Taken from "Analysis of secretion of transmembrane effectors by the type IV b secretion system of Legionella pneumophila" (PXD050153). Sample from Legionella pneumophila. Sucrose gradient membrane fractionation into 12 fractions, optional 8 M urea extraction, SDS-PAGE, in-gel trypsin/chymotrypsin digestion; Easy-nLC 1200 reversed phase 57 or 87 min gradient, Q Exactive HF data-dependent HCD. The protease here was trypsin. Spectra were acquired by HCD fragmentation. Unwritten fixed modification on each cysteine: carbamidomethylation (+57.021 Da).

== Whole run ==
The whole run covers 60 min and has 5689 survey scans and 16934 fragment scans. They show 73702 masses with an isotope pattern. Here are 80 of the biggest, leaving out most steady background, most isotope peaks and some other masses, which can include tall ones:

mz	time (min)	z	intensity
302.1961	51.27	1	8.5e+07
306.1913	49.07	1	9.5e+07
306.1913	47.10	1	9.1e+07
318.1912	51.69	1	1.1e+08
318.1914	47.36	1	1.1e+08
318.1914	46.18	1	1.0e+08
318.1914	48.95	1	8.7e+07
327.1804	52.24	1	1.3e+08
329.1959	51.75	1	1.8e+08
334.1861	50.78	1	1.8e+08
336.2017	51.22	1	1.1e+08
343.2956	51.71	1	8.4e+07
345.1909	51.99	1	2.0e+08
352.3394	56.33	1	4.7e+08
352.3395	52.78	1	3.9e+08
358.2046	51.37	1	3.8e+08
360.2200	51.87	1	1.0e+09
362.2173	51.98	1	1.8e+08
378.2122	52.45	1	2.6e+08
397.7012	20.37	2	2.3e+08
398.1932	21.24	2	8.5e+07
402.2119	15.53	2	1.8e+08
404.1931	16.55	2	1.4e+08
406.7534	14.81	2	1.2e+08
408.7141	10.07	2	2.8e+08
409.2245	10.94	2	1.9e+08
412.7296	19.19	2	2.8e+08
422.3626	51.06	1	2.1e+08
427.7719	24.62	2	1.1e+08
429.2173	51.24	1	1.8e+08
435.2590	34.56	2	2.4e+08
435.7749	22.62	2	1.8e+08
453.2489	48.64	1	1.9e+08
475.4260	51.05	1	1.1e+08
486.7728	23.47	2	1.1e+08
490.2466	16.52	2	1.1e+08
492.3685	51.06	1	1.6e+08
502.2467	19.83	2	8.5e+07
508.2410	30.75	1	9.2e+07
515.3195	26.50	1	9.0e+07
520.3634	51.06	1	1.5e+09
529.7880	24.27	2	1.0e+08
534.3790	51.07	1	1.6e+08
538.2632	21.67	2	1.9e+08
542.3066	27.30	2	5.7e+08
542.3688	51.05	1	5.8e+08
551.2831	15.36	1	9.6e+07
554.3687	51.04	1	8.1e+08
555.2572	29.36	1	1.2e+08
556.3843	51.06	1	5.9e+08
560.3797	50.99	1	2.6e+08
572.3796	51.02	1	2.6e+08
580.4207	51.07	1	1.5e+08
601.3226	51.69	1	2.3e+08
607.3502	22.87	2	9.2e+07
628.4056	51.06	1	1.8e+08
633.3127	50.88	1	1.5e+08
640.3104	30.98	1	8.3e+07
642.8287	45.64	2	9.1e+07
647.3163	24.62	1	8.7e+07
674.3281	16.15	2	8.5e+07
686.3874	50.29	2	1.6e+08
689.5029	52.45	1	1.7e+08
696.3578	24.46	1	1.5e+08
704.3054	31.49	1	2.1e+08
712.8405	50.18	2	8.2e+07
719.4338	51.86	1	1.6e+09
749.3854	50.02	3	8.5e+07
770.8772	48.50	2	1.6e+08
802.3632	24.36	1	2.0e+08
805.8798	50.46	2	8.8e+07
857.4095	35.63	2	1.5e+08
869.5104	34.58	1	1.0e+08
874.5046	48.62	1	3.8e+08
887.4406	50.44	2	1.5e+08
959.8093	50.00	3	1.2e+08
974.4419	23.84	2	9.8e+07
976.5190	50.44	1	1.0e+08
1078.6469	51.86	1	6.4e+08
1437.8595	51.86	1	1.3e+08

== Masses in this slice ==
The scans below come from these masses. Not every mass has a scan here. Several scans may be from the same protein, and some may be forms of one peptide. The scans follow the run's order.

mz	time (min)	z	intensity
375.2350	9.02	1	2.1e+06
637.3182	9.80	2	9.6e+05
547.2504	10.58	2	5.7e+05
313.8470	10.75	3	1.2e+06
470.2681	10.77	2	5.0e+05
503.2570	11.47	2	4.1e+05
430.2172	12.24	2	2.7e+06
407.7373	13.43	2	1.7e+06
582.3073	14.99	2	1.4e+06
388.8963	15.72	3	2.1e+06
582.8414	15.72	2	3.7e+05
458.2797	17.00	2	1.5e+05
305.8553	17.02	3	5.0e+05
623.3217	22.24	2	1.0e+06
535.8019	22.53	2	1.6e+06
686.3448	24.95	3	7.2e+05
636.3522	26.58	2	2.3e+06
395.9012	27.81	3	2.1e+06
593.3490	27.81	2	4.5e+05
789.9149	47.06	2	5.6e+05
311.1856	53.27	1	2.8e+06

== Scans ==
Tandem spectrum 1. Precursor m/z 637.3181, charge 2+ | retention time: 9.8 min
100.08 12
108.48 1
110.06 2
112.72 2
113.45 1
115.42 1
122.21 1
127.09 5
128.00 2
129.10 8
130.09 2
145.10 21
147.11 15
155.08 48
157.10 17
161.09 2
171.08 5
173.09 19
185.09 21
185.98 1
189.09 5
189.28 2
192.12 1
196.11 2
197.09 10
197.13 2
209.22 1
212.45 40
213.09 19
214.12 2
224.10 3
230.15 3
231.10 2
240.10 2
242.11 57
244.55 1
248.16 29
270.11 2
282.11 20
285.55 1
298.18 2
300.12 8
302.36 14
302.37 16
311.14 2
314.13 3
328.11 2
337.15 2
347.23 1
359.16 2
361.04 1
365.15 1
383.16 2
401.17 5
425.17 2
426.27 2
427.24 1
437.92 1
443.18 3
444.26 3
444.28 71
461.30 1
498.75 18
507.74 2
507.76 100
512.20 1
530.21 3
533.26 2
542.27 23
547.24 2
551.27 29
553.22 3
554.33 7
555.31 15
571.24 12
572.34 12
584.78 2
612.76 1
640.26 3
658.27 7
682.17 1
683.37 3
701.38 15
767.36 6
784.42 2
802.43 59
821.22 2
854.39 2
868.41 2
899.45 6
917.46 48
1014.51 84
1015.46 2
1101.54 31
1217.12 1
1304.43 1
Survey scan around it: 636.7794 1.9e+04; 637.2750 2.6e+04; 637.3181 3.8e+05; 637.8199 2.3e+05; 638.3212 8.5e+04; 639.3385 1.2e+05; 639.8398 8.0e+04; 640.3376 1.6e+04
Peptide: ATSPDTEQPVTK (confidence 0.99)
From: Coiled-coil-containing protein (legC6, Q5ZV52)
Labelled peaks:
m/z 129.10: y1-H2O
m/z 130.09: y1-NH3
m/z 145.10: a2
m/z 147.11: y1
m/z 155.08: b2-H2O
m/z 157.10: internal-SP-CO
m/z 161.09: internal-TS-CO
m/z 171.08: internal-TS-H2O
m/z 173.09: b2
m/z 185.09: internal-SP
m/z 189.09: internal-TS
m/z 197.13: internal-PV
m/z 213.09: internal-PD
m/z 230.15: y2-H2O
m/z 231.10: internal-TE
m/z 242.11: b3-H2O
m/z 248.16: y2
m/z 282.11: internal-SPD-H2O
m/z 298.18: internal-PVT
m/z 300.12: internal-SPD
m/z 314.13: internal-PDT
m/z 347.23: y3
m/z 359.16: internal-TEQ
m/z 401.17: internal-TSPD
m/z 426.27: y4-H2O
m/z 443.18: internal-PDTE
m/z 444.28: y4
m/z 498.75: y9-H2O^2
m/z 507.76: y9^2
m/z 542.27: y10-H2O^2
m/z 551.27: y10^2
m/z 554.33: y5-H2O
m/z 555.31: y5-NH3
m/z 571.24: internal-PDTEQ
m/z 572.34: y5
m/z 683.37: y6-H2O
m/z 701.38: y6
m/z 784.42: y7-H2O
m/z 802.43: y7
m/z 899.45: y8-H2O
m/z 917.46: y8
m/z 1014.51: y9
m/z 1101.54: y10

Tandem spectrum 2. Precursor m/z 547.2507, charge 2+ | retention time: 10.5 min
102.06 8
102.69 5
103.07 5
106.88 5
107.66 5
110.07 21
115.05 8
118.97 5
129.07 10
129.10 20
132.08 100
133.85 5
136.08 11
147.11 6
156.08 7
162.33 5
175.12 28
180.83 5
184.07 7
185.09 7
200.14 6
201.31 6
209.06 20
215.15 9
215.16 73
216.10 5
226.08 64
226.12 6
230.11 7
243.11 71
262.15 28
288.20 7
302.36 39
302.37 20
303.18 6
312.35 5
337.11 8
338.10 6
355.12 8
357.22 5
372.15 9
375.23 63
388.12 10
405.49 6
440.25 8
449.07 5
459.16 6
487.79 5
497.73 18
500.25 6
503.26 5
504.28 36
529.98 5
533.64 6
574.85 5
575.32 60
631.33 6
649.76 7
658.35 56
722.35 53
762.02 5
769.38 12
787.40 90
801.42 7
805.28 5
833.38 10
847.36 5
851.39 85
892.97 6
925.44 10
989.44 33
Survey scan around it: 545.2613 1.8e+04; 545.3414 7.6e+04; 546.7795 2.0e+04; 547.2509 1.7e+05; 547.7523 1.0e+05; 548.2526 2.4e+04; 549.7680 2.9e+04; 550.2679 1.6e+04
Peptide: NQEM(ox)AELSR (confidence 0.99)
From: Coiled-coil-containing protein (legC6, Q5ZV52)
Labelled peaks:
m/z 102.06: imm. E
m/z 175.12: y1
m/z 226.08: b2-NH3
m/z 243.11: b2
m/z 262.15: y2
m/z 355.12: b3-NH3
m/z 357.22: y3-H2O
m/z 372.15: b3
m/z 375.23: y3
m/z 504.28: y4
m/z 575.32: y5
m/z 658.35: y6-CH4SO
m/z 722.35: y6
m/z 787.40: y7-CH4SO
m/z 833.38: y7-H2O
m/z 851.39: y7

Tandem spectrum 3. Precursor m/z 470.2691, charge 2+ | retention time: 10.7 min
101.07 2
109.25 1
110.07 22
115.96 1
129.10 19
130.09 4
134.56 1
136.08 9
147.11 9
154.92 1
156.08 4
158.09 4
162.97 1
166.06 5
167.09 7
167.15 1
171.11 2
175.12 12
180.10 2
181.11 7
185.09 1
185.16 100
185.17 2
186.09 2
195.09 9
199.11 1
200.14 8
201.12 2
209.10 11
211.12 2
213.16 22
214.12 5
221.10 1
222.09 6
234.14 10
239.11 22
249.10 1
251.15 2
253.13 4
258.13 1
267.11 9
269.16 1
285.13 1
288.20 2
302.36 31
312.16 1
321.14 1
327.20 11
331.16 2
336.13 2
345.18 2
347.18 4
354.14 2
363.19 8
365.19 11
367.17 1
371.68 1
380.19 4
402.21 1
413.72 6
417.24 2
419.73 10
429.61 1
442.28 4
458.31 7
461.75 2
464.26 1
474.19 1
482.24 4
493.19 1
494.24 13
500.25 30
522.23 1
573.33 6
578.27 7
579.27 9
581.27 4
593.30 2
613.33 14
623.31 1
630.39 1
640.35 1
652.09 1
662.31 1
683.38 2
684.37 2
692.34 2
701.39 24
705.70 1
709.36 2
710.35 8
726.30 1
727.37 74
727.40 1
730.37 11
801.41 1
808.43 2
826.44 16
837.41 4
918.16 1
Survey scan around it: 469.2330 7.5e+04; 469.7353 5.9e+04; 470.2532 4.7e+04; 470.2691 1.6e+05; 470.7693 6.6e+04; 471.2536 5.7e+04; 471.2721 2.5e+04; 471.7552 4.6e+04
Peptide: LVNIHESK (confidence 0.99)
From: Coiled-coil-containing protein (legC6, Q5ZV52)
Labelled peaks:
m/z 110.07: imm. H
m/z 129.10: y1-H2O
m/z 130.09: y1-NH3
m/z 147.11: y1
m/z 185.16: a2
m/z 213.16: b2
m/z 214.12: internal-VN
m/z 234.14: y2
m/z 239.11: internal-HE-CO
m/z 249.10: internal-HE-H2O
m/z 251.15: internal-IH
m/z 267.11: internal-HE
m/z 327.20: b3
m/z 336.13: internal-HES-H2O
m/z 345.18: y3-H2O
m/z 354.14: internal-HES
m/z 363.19: y3
m/z 365.19: internal-NIH
m/z 380.19: internal-IHE
m/z 413.72: y7^2
m/z 461.75: parent-NH3^2
m/z 464.26: internal-VNIH
m/z 482.24: y4-H2O
m/z 494.24: internal-NIHE
m/z 500.25: y4
m/z 613.33: y5
m/z 709.36: y6-H2O
m/z 710.35: y6-NH3
m/z 727.37: y6
m/z 808.43: y7-H2O
m/z 826.44: y7

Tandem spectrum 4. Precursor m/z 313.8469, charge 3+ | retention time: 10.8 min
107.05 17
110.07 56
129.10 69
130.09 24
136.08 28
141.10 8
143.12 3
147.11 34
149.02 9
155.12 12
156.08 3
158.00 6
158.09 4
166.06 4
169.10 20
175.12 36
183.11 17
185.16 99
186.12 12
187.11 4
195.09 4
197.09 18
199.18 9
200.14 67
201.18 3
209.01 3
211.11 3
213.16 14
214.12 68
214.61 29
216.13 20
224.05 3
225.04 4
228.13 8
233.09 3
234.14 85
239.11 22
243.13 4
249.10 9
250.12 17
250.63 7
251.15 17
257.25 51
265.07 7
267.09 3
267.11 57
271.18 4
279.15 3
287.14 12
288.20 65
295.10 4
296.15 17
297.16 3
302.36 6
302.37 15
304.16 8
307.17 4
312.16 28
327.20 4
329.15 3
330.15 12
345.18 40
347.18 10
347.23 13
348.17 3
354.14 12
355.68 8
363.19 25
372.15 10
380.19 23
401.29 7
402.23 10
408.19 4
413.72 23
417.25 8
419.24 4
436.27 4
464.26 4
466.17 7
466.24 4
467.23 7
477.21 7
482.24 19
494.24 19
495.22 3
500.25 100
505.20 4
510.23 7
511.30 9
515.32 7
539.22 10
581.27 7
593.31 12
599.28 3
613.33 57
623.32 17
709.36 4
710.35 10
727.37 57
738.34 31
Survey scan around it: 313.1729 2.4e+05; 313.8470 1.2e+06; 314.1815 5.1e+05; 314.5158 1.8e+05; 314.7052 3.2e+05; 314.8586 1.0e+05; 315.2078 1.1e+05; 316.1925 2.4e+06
The same neutral mass as scan 3, at another charge and at about the same time. The peaks in common include that scan's b3, y1, y2, y3, y4, y5, y6 and y7^2.
Peptide: LVNIHESK (confidence 0.99)
From: Coiled-coil-containing protein (legC6, Q5ZV52)
Labelled peaks:
m/z 110.07: imm. H
m/z 129.10: y1-H2O
m/z 130.09: y1-NH3
m/z 147.11: y1
m/z 185.16: a2
m/z 213.16: b2
m/z 216.13: y2-H2O
m/z 234.14: y2
m/z 250.63: y4^2
m/z 307.17: y5^2
m/z 327.20: b3
m/z 345.18: y3-H2O
m/z 354.14: internal-HES
m/z 355.68: y6-NH3^2
m/z 363.19: y3
m/z 380.19: internal-IHE
m/z 413.72: y7^2
m/z 464.26: internal-VNIH
m/z 467.23: internal-IHES
m/z 482.24: y4-H2O
m/z 494.24: internal-NIHE
m/z 500.25: y4
m/z 613.33: y5
m/z 709.36: y6-H2O
m/z 710.35: y6-NH3
m/z 727.37: y6

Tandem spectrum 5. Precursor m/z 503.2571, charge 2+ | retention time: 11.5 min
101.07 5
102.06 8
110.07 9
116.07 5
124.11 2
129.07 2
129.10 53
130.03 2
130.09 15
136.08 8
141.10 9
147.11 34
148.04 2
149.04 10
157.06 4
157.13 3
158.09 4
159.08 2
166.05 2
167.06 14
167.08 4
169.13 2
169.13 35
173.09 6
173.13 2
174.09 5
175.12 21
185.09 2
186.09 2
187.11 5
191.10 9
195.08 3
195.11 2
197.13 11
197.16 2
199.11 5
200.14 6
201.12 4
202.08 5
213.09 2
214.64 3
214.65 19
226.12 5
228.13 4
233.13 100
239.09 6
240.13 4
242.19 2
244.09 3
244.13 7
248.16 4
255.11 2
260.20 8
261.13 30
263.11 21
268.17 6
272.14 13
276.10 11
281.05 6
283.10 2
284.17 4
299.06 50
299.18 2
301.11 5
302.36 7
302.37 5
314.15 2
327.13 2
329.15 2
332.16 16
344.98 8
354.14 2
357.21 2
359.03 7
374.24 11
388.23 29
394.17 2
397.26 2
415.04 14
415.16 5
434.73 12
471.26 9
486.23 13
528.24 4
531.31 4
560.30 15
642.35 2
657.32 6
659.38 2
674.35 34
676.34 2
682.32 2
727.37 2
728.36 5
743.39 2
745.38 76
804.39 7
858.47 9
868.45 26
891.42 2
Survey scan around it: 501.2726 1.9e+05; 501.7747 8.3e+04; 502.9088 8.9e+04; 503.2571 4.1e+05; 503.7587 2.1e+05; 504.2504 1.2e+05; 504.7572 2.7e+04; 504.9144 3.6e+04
Peptide: M(ox)LANGENIK (confidence 0.99)
From: Coiled-coil-containing protein (legC6, Q5ZV52)
Labelled peaks:
m/z 102.06: imm. E
m/z 129.10: y1-H2O
m/z 130.09: y1-NH3
m/z 147.11: y1
m/z 197.13: b2-CH4SO
m/z 233.13: a2
m/z 242.19: y2-H2O
m/z 260.20: y2
m/z 261.13: b2
m/z 268.17: b3-CH4SO
m/z 283.10: internal-NGE-H2O
m/z 301.11: internal-NGE
m/z 314.15: b3-H2O
m/z 332.16: b3
m/z 357.21: y3-NH3
m/z 374.24: y3
m/z 415.16: internal-NGEN
m/z 471.26: parent-CH4SO^2
m/z 560.30: y5
m/z 657.32: y6-NH3
m/z 674.35: y6
m/z 682.32: b7-CH4SO
m/z 727.37: y7-H2O
m/z 728.36: y7-NH3
m/z 745.38: y7
m/z 858.47: y8

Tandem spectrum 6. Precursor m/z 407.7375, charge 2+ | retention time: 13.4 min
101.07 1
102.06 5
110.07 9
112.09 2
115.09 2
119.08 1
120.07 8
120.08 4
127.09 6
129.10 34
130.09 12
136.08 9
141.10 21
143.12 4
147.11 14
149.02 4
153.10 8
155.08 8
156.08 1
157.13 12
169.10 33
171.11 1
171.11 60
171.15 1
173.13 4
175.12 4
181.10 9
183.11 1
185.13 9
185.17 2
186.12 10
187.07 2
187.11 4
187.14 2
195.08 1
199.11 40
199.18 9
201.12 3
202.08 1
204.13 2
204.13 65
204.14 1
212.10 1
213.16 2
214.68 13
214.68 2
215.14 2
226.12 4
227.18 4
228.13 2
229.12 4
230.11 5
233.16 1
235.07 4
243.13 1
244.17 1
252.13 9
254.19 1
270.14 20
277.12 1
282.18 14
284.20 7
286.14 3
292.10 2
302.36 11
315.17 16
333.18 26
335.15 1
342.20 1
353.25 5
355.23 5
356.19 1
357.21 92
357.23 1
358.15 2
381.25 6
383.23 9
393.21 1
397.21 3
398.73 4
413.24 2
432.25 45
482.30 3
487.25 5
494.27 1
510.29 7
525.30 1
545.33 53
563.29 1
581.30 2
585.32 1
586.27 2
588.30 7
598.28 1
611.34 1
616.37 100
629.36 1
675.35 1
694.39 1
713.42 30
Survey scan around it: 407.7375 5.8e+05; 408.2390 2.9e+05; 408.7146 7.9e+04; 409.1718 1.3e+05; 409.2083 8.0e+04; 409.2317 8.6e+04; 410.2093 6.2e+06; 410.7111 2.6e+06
Peptide: TPAIVEGK (confidence 0.99)
From: Coiled-coil-containing protein (legC6, Q5ZV52)
Labelled peaks:
m/z 102.06: imm. E
m/z 129.10: y1-H2O
m/z 130.09: y1-NH3
m/z 141.10: internal-PA-CO
m/z 147.11: y1
m/z 157.13: internal-AI-CO
m/z 169.10: internal-PA
m/z 171.11: a2
m/z 181.10: b2-H2O
m/z 185.13: internal-AI
m/z 185.17: internal-IV-CO
m/z 186.12: y2-H2O
m/z 187.07: internal-EG
m/z 187.11: y2-NH3
m/z 199.11: b2
m/z 201.12: internal-VE-CO
m/z 204.13: y2
m/z 213.16: internal-IV
m/z 229.12: internal-VE
m/z 252.13: b3-H2O
m/z 270.14: b3
m/z 282.18: internal-PAI
m/z 284.20: internal-AIV
m/z 286.14: internal-VEG
m/z 315.17: y3-H2O
m/z 333.18: y3
m/z 342.20: internal-IVE
m/z 355.23: a4
m/z 357.21: y7^2
m/z 381.25: internal-PAIV
m/z 383.23: b4
m/z 398.73: parent-H2O^2
m/z 413.24: internal-AIVE
m/z 432.25: y4
m/z 482.30: b5
m/z 510.29: internal-PAIVE
m/z 545.33: y5
m/z 611.34: b6
m/z 616.37: y6
m/z 713.42: y7

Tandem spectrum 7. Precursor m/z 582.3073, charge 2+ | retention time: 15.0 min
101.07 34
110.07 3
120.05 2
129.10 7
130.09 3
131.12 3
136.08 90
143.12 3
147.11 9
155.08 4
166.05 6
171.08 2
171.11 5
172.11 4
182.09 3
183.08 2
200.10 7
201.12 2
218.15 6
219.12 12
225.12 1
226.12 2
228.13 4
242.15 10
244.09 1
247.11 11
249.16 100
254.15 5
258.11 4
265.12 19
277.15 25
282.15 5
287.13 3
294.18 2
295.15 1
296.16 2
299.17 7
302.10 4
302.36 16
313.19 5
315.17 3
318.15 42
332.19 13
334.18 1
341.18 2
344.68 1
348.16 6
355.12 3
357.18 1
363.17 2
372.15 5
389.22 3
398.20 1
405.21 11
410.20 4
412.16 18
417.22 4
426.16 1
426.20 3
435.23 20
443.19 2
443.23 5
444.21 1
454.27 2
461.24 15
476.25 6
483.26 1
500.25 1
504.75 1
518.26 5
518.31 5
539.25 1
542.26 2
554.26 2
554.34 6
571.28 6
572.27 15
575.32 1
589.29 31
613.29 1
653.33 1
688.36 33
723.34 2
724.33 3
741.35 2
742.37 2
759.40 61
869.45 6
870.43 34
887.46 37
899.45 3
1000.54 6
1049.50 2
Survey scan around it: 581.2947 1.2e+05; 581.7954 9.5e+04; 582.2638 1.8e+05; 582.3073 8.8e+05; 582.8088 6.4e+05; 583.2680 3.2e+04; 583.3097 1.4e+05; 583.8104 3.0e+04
Peptide: YLQAVQENAK (confidence 0.99)
From: Coiled-coil-containing protein (legC6, Q5ZV52)
Labelled peaks:
m/z 101.07: imm. Q
m/z 129.10: y1-H2O
m/z 130.09: y1-NH3
m/z 136.08: imm. Y
m/z 143.12: internal-AV-CO
m/z 147.11: y1
m/z 171.11: internal-AV
m/z 172.11: internal-QA-CO
m/z 200.10: internal-QA
m/z 201.12: y2-NH3
m/z 218.15: y2
m/z 228.13: internal-VQ
m/z 242.15: internal-LQ
m/z 244.09: internal-EN
m/z 249.16: a2
m/z 258.11: internal-QE
m/z 277.15: b2
m/z 295.15: y5^2
m/z 299.17: internal-QAV
m/z 313.19: internal-LQA
m/z 315.17: y3-NH3
m/z 332.19: y3
m/z 344.68: y6^2
m/z 357.18: internal-VQE
m/z 372.15: internal-QEN
m/z 405.21: b3
m/z 435.23: y8-H2O^2
m/z 443.19: internal-QENA
m/z 443.23: y4-H2O
m/z 444.21: y4-NH3
m/z 461.24: y4
m/z 476.25: b4
m/z 571.28: y5-H2O
m/z 572.27: y5-NH3
m/z 575.32: b5
m/z 589.29: y5
m/z 688.36: y6
m/z 742.37: y7-NH3
m/z 759.40: y7
m/z 869.45: y8-H2O
m/z 870.43: y8-NH3
m/z 887.46: y8
m/z 1000.54: y9

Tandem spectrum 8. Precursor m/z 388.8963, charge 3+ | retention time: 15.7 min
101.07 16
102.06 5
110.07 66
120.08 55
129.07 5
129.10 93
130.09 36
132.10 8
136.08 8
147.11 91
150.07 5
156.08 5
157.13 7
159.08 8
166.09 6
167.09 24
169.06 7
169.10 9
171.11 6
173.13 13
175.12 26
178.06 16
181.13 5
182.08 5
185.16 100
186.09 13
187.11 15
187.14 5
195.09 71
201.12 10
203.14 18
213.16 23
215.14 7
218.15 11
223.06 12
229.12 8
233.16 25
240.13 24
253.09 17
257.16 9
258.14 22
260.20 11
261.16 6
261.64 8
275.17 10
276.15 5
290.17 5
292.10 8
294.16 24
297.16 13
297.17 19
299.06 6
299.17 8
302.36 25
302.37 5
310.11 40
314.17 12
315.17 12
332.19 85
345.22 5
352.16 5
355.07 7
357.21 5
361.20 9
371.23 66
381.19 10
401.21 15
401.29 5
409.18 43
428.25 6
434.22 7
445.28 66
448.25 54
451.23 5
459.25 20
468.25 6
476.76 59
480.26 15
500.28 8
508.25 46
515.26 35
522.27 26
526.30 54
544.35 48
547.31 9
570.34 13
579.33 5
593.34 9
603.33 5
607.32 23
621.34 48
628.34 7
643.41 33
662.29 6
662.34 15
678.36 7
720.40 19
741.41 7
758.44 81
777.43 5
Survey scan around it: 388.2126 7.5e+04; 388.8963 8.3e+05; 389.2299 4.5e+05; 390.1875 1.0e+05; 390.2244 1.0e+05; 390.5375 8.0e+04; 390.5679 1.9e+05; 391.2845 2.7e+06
Peptide: IVGHDVVIGQK (confidence 0.99)
From: Coiled-coil-containing protein (legC6, Q5ZV52)
Labelled peaks:
m/z 101.07: imm. Q
m/z 110.07: imm. H
m/z 129.10: y1-H2O
m/z 130.09: y1-NH3
m/z 147.11: y1
m/z 167.09: internal-GH-CO
m/z 171.11: internal-IG
m/z 185.16: a2
m/z 186.09: internal-GQ
m/z 195.09: internal-GH
m/z 213.16: b2
m/z 253.09: internal-HD
m/z 257.16: y2-H2O
m/z 258.14: y2-NH3
m/z 261.64: b5^2
m/z 275.17: y2
m/z 294.16: internal-VGH
m/z 299.17: y8^3
m/z 310.11: internal-GHD
m/z 314.17: internal-DVV
m/z 315.17: y3-NH3
m/z 332.19: y3
m/z 352.16: internal-HDV
m/z 409.18: internal-VGHD
m/z 428.25: y4-NH3
m/z 445.28: y4
m/z 448.25: y8^2
m/z 451.23: internal-HDVV
m/z 468.25: y9-NH3^2
m/z 476.76: y9^2
m/z 522.27: b5
m/z 526.30: y10^2
m/z 544.35: y5
m/z 593.34: a6
m/z 603.33: b6-H2O
m/z 621.34: b6
m/z 643.41: y6
m/z 720.40: b7
m/z 741.41: y7-NH3
m/z 758.44: y7

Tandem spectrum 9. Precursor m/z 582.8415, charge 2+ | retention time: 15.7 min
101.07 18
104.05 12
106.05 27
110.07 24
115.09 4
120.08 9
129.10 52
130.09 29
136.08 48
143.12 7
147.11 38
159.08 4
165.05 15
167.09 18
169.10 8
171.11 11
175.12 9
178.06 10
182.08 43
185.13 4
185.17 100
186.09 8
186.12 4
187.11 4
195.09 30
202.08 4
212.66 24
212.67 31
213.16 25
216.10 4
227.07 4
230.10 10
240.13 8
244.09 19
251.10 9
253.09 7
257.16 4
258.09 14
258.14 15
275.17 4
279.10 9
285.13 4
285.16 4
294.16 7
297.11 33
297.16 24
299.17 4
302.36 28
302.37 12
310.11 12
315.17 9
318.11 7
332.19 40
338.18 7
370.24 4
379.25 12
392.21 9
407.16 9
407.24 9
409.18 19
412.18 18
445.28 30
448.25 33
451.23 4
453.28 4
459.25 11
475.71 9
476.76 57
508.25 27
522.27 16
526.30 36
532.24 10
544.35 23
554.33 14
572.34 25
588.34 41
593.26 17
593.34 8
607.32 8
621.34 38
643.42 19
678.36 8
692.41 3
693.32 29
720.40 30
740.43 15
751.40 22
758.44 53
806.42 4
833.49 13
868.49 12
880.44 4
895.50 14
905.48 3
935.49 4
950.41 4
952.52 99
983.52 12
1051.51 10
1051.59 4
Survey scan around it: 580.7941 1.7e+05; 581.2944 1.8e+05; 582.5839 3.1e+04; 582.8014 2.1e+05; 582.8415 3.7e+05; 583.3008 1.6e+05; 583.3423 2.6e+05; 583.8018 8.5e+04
The same neutral mass as scan 8, at another charge and at about the same time. The peaks in common include that scan's y3, y4, y5, y6, y7, y8^2, y9^2 and y10^2.
Peptide: IVGHDVVIGQK (confidence 0.99)
From: Coiled-coil-containing protein (legC6, Q5ZV52)
Labelled peaks:
m/z 101.07: imm. Q
m/z 110.07: imm. H
m/z 129.10: y1-H2O
m/z 130.09: y1-NH3
m/z 143.12: internal-IG-CO
m/z 147.11: y1
m/z 167.09: internal-GH-CO
m/z 171.11: internal-IG
m/z 185.17: a2
m/z 186.09: internal-GQ
m/z 195.09: internal-GH
m/z 213.16: b2
m/z 253.09: internal-HD
m/z 257.16: y2-H2O
m/z 258.14: y2-NH3
m/z 275.17: y2
m/z 294.16: internal-VGH
m/z 299.17: internal-IGQ
m/z 310.11: internal-GHD
m/z 315.17: y3-NH3
m/z 332.19: y3
m/z 379.25: a4
m/z 407.24: b4
m/z 409.18: internal-VGHD
m/z 445.28: y4
m/z 448.25: y8^2
m/z 451.23: internal-HDVV
m/z 476.76: y9^2
m/z 522.27: b5
m/z 526.30: y10^2
m/z 544.35: y5
m/z 593.34: a6
m/z 621.34: b6
m/z 643.42: y6
m/z 692.41: a7
m/z 720.40: b7
m/z 740.43: y7-H2O
m/z 758.44: y7
m/z 833.49: b8
m/z 895.50: y8
m/z 935.49: y9-NH3
m/z 952.52: y9
m/z 1051.59: y10

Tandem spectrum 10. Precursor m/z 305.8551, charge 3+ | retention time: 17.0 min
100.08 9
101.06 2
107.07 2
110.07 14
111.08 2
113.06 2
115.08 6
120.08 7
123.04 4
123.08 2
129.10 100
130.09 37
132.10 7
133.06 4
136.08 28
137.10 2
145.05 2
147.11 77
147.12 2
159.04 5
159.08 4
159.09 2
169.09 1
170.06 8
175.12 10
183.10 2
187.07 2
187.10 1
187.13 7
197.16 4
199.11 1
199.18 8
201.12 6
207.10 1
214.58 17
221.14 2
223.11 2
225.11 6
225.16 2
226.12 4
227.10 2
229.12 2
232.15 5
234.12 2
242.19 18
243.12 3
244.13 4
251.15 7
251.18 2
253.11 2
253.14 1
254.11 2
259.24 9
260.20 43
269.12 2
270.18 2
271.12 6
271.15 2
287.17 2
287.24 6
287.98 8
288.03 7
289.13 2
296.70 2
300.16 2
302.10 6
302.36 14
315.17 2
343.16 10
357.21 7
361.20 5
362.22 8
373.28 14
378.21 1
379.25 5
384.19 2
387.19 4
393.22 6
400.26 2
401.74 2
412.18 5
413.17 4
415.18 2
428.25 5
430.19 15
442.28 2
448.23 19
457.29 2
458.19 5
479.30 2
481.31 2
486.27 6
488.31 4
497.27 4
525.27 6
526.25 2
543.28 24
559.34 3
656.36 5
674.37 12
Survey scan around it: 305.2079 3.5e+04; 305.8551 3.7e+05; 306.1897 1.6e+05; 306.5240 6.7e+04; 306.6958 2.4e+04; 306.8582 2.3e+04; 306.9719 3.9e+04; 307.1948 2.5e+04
Peptide: LKDADILK (confidence 0.99)
From: Coiled-coil-containing protein (legC6, Q5ZV52)
Labelled peaks:
m/z 129.10: y1-H2O
m/z 130.09: y1-NH3
m/z 147.11: y1
m/z 225.16: b2-NH3
m/z 242.19: b2
m/z 260.20: y2
m/z 300.16: internal-ADI
m/z 302.10: internal-DAD
m/z 315.17: internal-KDA
m/z 357.21: b3
m/z 373.28: y3
m/z 393.22: y7-NH3^2
m/z 400.26: a4
m/z 401.74: y7^2
m/z 415.18: internal-DADI
m/z 428.25: b4
m/z 430.19: internal-KDAD
m/z 488.31: y4
m/z 525.27: b5-H2O
m/z 526.25: b5-NH3
m/z 543.28: b5
m/z 559.34: y5
m/z 656.36: b6
m/z 674.37: y6

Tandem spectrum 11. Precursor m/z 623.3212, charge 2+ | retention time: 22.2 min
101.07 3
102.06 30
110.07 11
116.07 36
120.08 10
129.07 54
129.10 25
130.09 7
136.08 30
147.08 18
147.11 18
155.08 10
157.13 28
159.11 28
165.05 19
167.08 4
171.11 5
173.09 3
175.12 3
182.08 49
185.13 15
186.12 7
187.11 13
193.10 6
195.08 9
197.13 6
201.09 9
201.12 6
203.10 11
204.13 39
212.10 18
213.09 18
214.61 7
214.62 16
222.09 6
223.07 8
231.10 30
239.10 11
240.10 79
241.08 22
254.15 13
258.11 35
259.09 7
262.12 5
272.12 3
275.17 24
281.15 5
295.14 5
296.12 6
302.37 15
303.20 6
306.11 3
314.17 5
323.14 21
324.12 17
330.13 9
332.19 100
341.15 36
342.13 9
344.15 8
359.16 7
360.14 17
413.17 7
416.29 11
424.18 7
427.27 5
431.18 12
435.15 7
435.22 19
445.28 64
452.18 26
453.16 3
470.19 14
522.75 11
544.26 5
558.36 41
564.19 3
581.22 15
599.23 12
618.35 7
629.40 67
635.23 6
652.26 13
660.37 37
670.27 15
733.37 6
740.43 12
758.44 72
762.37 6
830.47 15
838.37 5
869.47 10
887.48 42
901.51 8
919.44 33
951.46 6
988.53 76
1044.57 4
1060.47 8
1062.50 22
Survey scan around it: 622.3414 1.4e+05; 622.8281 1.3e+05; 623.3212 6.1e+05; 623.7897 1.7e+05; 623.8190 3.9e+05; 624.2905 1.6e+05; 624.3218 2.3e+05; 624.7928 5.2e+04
Peptide: EQTEEALLGAGK (confidence 0.99)
From: Coiled-coil-containing protein (legC6, Q5ZV52)
Labelled peaks:
m/z 101.07: imm. Q
m/z 102.06: a1
m/z 129.07: internal-GA
m/z 129.10: y1-H2O
m/z 130.09: y1-NH3
m/z 147.11: y1
m/z 157.13: internal-AL-CO
m/z 171.11: internal-LG
m/z 173.09: internal-EA-CO
m/z 185.13: internal-AL
m/z 186.12: y2-H2O
m/z 187.11: y2-NH3
m/z 201.09: internal-EA
m/z 203.10: internal-TE-CO
m/z 204.13: y2
m/z 213.09: internal-TE-H2O
m/z 231.10: internal-TE
m/z 240.10: b2-H2O
m/z 241.08: b2-NH3
m/z 258.11: b2
m/z 259.09: internal-EE
m/z 275.17: y3
m/z 314.17: internal-EAL
m/z 330.13: internal-EEA
m/z 332.19: y4
m/z 341.15: b3-H2O
m/z 342.13: b3-NH3
m/z 359.16: b3
m/z 360.14: internal-TEE
m/z 431.18: internal-TEEA
m/z 445.28: y5
m/z 470.19: b4-H2O
m/z 558.36: y6
m/z 599.23: b5-H2O
m/z 629.40: y7
m/z 670.27: b6-H2O
m/z 740.43: y8-H2O
m/z 758.44: y8
m/z 869.47: y9-H2O
m/z 887.48: y9
m/z 988.53: y10

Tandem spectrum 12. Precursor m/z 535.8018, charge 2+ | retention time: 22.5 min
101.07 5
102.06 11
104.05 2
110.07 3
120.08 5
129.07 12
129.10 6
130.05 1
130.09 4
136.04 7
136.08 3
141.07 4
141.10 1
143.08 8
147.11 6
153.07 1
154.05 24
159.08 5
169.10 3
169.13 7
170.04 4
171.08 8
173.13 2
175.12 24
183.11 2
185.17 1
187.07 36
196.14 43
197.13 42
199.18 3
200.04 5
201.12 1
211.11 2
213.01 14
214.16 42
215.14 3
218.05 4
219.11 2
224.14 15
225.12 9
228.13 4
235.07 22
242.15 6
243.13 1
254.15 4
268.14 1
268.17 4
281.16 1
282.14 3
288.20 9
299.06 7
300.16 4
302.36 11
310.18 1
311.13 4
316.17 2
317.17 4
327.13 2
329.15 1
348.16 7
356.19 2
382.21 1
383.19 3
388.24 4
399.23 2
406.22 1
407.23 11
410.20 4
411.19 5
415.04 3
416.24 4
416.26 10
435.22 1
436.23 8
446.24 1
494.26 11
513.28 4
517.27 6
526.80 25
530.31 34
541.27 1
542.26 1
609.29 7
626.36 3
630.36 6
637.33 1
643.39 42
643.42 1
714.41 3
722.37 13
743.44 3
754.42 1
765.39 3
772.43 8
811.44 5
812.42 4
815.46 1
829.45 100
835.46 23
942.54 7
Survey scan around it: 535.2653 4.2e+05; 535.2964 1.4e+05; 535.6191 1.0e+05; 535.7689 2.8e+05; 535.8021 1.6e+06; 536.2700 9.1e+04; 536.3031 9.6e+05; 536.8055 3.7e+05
Peptide: QIGELNQIR (confidence 0.99)
From: Coiled-coil-containing protein (legC6, Q5ZV52)
Labelled peaks:
m/z 101.07: a1
m/z 102.06: imm. E
m/z 159.08: internal-GE-CO
m/z 175.12: y1
m/z 187.07: internal-GE
m/z 214.16: a2
m/z 215.14: internal-EL-CO
m/z 224.14: b2-H2O
m/z 225.12: b2-NH3
m/z 228.13: internal-LN
m/z 242.15: b2
m/z 243.13: internal-EL
m/z 281.16: b3-H2O
m/z 282.14: b3-NH3
m/z 288.20: y2
m/z 300.16: internal-IGE
m/z 356.19: internal-LNQ
m/z 399.23: y3-NH3
m/z 406.22: y7-H2O^2
m/z 410.20: b4-H2O
m/z 411.19: b4-NH3
m/z 416.26: y3
m/z 513.28: y4-NH3
m/z 526.80: parent-H2O^2
m/z 530.31: y4
m/z 626.36: y5-NH3
m/z 637.33: b6-H2O
m/z 643.39: y5
m/z 754.42: y6-H2O
m/z 765.39: b7-H2O
m/z 772.43: y6
m/z 811.44: y7-H2O
m/z 812.42: y7-NH3
m/z 829.45: y7
m/z 942.54: y8

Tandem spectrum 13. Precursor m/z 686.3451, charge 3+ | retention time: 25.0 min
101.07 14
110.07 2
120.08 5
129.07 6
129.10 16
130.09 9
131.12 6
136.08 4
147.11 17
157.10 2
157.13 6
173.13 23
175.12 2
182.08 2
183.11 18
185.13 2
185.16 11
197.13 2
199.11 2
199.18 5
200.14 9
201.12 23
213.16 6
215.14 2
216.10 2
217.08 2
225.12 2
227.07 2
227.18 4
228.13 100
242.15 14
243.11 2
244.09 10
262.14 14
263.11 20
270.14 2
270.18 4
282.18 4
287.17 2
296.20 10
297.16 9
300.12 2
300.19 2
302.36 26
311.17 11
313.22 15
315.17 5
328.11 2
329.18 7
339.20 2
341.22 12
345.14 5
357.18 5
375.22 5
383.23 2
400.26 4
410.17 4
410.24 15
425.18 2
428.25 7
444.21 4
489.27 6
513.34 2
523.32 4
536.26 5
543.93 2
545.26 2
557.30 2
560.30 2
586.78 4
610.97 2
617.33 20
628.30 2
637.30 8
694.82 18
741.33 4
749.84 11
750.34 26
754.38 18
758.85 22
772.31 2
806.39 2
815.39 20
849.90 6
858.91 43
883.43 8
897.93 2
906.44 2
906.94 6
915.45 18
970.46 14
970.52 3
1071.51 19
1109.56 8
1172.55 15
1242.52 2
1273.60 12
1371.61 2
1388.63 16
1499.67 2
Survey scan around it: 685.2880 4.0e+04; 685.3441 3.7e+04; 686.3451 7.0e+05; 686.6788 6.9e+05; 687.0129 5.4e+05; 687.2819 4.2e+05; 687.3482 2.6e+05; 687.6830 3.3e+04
Peptide: AGVLSLQDTTTSEHGANLDK (confidence 0.99)
From: Coiled-coil-containing protein (legC6, Q5ZV52)
Labelled peaks:
m/z 101.07: a2
m/z 110.07: imm. H
m/z 129.07: b2
m/z 129.10: y1-H2O
m/z 130.09: y1-NH3
m/z 147.11: y1
m/z 157.10: internal-GV
m/z 173.13: internal-LS-CO
m/z 183.11: internal-LS-H2O
m/z 185.16: internal-VL-CO
m/z 200.14: a3
m/z 201.12: internal-LS
m/z 213.16: internal-VL
m/z 216.10: internal-QD-CO
m/z 217.08: internal-DT
m/z 228.13: b3
m/z 242.15: internal-LQ
m/z 243.11: internal-GAN
m/z 244.09: internal-QD
m/z 262.14: y2
m/z 270.18: internal-GVL
m/z 282.18: internal-VLS-H2O
m/z 300.19: internal-VLS
m/z 311.17: internal-SLQ-H2O
m/z 313.22: a4
m/z 329.18: internal-SLQ
m/z 341.22: b4
m/z 345.14: internal-QDT
m/z 357.18: internal-LQD
m/z 375.22: y3
m/z 400.26: a5
m/z 410.24: b5-H2O
m/z 428.25: b5
m/z 444.21: internal-SLQD
m/z 489.27: y4
m/z 523.32: b6-H2O
m/z 536.26: y10^2
m/z 560.30: y5
m/z 586.78: y11^2
m/z 617.33: y6
m/z 628.30: y12-H2O^2
m/z 637.30: y12^2
m/z 694.82: y13^2
m/z 749.84: y14-H2O^2
m/z 750.34: y14-NH3^2
m/z 754.38: y7
m/z 758.85: y14^2
m/z 806.39: y15-H2O^2
m/z 815.39: y15^2
m/z 849.90: y16-H2O^2
m/z 858.91: y16^2
m/z 883.43: y8
m/z 906.44: y17-H2O^2
m/z 906.94: y17-NH3^2
m/z 915.45: y17^2
m/z 970.46: y9
m/z 1071.51: y10
m/z 1172.55: y11
m/z 1273.60: y12
m/z 1371.61: y13-NH3
m/z 1388.63: y13
m/z 1499.67: y14-NH3

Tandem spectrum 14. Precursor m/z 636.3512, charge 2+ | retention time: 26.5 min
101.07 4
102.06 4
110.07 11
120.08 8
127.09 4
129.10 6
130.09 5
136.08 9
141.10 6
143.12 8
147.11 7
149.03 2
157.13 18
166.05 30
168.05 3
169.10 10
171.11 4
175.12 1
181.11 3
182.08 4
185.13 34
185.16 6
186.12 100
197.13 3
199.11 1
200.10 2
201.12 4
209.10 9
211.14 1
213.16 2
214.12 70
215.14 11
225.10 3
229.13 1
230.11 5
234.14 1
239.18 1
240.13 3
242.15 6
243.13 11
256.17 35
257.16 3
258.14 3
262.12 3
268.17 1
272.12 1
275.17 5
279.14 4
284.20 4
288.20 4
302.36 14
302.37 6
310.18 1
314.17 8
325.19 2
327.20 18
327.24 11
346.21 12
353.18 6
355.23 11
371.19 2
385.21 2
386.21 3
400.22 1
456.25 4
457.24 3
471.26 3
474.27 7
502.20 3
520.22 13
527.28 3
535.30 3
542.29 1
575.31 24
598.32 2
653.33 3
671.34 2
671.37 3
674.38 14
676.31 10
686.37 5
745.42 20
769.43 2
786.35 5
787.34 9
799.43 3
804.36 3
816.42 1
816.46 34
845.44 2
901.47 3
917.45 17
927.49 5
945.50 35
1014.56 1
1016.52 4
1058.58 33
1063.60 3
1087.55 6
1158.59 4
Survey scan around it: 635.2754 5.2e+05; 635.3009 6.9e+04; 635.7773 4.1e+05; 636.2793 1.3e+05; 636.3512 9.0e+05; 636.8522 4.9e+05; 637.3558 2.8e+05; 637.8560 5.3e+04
Peptide: NVIEAAVTQAQK (confidence 0.99)
From: Coiled-coil-containing protein (legC6, Q5ZV52)
Labelled peaks:
m/z 101.07: imm. Q
m/z 102.06: imm. E
m/z 129.10: y1-H2O
m/z 130.09: y1-NH3
m/z 143.12: internal-AV-CO
m/z 147.11: y1
m/z 171.11: internal-AV
m/z 185.16: internal-VI-CO
m/z 186.12: a2
m/z 200.10: internal-QA
m/z 201.12: internal-VT
m/z 213.16: internal-VI
m/z 214.12: b2
m/z 215.14: internal-IE-CO
m/z 230.11: internal-TQ
m/z 242.15: internal-AAV
m/z 243.13: internal-IE
m/z 257.16: y2-H2O
m/z 258.14: y2-NH3
m/z 272.12: internal-EAA
m/z 275.17: y2
m/z 310.18: b3-NH3
m/z 314.17: internal-IEA
m/z 327.20: b3
m/z 346.21: y3
m/z 371.19: internal-EAAV
m/z 385.21: internal-IEAA
m/z 400.22: y8-NH3^2
m/z 456.25: b4
m/z 457.24: y4-NH3
m/z 474.27: y4
m/z 527.28: b5
m/z 575.31: y5
m/z 598.32: b6
m/z 674.38: y6
m/z 745.42: y7
m/z 799.43: y8-NH3
m/z 816.46: y8
m/z 927.49: y9-H2O
m/z 945.50: y9
m/z 1058.58: y10

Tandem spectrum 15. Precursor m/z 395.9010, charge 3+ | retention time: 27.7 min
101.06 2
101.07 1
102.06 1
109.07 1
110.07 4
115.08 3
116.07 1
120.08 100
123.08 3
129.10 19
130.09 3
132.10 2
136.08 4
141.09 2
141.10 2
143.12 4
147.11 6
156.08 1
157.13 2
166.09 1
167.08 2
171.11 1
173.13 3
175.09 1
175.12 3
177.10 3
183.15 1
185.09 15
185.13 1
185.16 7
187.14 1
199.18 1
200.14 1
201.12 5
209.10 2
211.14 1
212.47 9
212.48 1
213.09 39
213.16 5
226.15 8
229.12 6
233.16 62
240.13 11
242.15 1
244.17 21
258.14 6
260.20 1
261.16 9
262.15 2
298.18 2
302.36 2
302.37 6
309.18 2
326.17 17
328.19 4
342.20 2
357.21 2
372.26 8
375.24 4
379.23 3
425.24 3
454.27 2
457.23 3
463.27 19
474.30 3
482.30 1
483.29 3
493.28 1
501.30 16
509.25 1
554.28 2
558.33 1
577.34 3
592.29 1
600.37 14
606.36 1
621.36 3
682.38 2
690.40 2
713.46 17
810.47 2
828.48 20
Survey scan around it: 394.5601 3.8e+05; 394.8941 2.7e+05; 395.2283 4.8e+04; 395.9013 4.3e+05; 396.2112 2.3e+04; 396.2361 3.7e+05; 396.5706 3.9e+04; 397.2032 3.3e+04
Peptide: FLPDLVEKPK (confidence 0.99)
From: Coiled-coil-containing protein (legC6, Q5ZV52)
Labelled peaks:
m/z 102.06: imm. E
m/z 120.08: imm. F
m/z 129.10: y1-H2O
m/z 130.09: y1-NH3
m/z 147.11: y1
m/z 183.15: internal-LP-CO
m/z 185.09: internal-PD-CO
m/z 185.16: internal-LV-CO
m/z 201.12: internal-DL-CO
m/z 211.14: internal-LP
m/z 213.09: internal-PD
m/z 213.16: internal-LV
m/z 226.15: y2-H2O
m/z 229.12: internal-DL
m/z 233.16: a2
m/z 240.13: internal-EK-H2O
m/z 242.15: y4-H2O^2
m/z 244.17: y2
m/z 258.14: internal-EK
m/z 261.16: b2
m/z 309.18: y8^3
m/z 326.17: internal-LPD
m/z 328.19: internal-DLV
m/z 342.20: internal-LVE
m/z 357.21: internal-VEK
m/z 372.26: y3
m/z 425.24: internal-PDLV
m/z 454.27: y8-H2O^2
m/z 457.23: internal-DLVE
m/z 463.27: y8^2
m/z 483.29: y4-H2O
m/z 501.30: y4
m/z 554.28: internal-PDLVE
m/z 600.37: y5
m/z 682.38: internal-PDLVEK
m/z 713.46: y6
m/z 810.47: y7-H2O
m/z 828.48: y7

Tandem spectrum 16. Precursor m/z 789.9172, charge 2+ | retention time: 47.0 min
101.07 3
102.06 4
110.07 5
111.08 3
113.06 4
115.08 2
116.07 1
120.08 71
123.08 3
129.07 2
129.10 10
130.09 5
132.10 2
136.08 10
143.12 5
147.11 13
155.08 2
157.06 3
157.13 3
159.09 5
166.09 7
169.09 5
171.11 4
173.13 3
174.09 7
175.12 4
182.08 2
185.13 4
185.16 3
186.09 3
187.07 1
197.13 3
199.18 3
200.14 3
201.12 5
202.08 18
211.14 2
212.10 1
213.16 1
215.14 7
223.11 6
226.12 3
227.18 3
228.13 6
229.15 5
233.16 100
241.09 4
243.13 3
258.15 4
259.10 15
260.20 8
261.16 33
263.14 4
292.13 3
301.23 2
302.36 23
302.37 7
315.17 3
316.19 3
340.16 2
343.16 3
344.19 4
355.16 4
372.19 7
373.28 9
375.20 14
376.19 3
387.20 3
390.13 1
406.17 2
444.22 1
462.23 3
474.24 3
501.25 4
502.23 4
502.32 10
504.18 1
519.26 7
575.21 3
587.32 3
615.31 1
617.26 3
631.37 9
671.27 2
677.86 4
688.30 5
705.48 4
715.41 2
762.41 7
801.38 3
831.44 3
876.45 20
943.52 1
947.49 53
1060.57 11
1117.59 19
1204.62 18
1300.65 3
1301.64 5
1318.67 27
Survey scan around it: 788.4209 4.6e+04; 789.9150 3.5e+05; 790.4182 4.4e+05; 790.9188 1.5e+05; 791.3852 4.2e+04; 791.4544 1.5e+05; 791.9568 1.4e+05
Peptide: FINSGIANMEELLK (confidence 0.99)
From: Coiled-coil-containing protein (legC6, Q5ZV52)
Labelled peaks:
m/z 102.06: imm. E
m/z 120.08: imm. F
m/z 129.10: y1-H2O
m/z 130.09: y1-NH3
m/z 143.12: internal-GI-CO
m/z 147.11: y1
m/z 157.13: internal-IA-CO
m/z 171.11: internal-GI
m/z 174.09: internal-NS-CO
m/z 185.13: internal-IA
m/z 186.09: internal-AN
m/z 199.18: internal-LL-CO
m/z 200.14: internal-IN-CO
m/z 202.08: internal-NS
m/z 215.14: internal-EL-CO
m/z 227.18: internal-LL
m/z 228.13: internal-IN
m/z 233.16: a2
m/z 241.09: internal-NSG-H2O
m/z 243.13: internal-EL
m/z 258.15: internal-SGI
m/z 259.10: internal-NSG
m/z 260.20: y2
m/z 261.16: b2
m/z 315.17: internal-INS
m/z 372.19: internal-INSG
m/z 373.28: y3
m/z 375.20: b3
m/z 390.13: internal-MEE
m/z 444.22: b4-H2O
m/z 462.23: b4
m/z 501.25: b5-H2O
m/z 502.23: b5-NH3
m/z 502.32: y4
m/z 504.18: internal-NMEE
m/z 519.26: b5
m/z 615.31: b6-NH3
m/z 631.37: y5
m/z 762.41: y6
m/z 876.45: y7
m/z 947.49: y8
m/z 1060.57: y9
m/z 1117.59: y10
m/z 1204.62: y11
m/z 1300.65: y12-H2O
m/z 1318.67: y12

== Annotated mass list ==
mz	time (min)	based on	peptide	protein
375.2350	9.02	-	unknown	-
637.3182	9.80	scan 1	ATSPDTEQPVTK	legC6
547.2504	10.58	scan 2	NQEM(ox)AELSR	legC6
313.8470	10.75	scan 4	LVNIHESK	legC6
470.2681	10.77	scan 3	LVNIHESK	legC6
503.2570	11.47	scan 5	M(ox)LANGENIK	legC6
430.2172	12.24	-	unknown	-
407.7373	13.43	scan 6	TPAIVEGK	legC6
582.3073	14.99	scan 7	YLQAVQENAK	legC6
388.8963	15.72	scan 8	IVGHDVVIGQK	legC6
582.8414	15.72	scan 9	IVGHDVVIGQK	legC6
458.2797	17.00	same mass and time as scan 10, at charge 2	LKDADILK	legC6
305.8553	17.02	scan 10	LKDADILK	legC6
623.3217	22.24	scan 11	EQTEEALLGAGK	legC6
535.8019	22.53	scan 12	QIGELNQIR	legC6
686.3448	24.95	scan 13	AGVLSLQDTTTSEHGANLDK	legC6
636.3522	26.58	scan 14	NVIEAAVTQAQK	legC6
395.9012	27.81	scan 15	FLPDLVEKPK	legC6
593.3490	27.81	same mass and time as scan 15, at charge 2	FLPDLVEKPK	legC6
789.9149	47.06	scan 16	FINSGIANMEELLK	legC6
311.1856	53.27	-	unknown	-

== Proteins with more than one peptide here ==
- Scans 1, 2, 3, 4, 5, 6, 7, 8, 9, 10, 11, 12, 13, 14, 15 and 16: 14 peptides of Coiled-coil-containing protein (legC6, Q5ZV52). These scans cover residues 65-73, 134-147, 172-188, 198-209, 227-234, 239-258, 293-302, 373-381, 409-419, 470-489 and 498-519 of its 672 residues.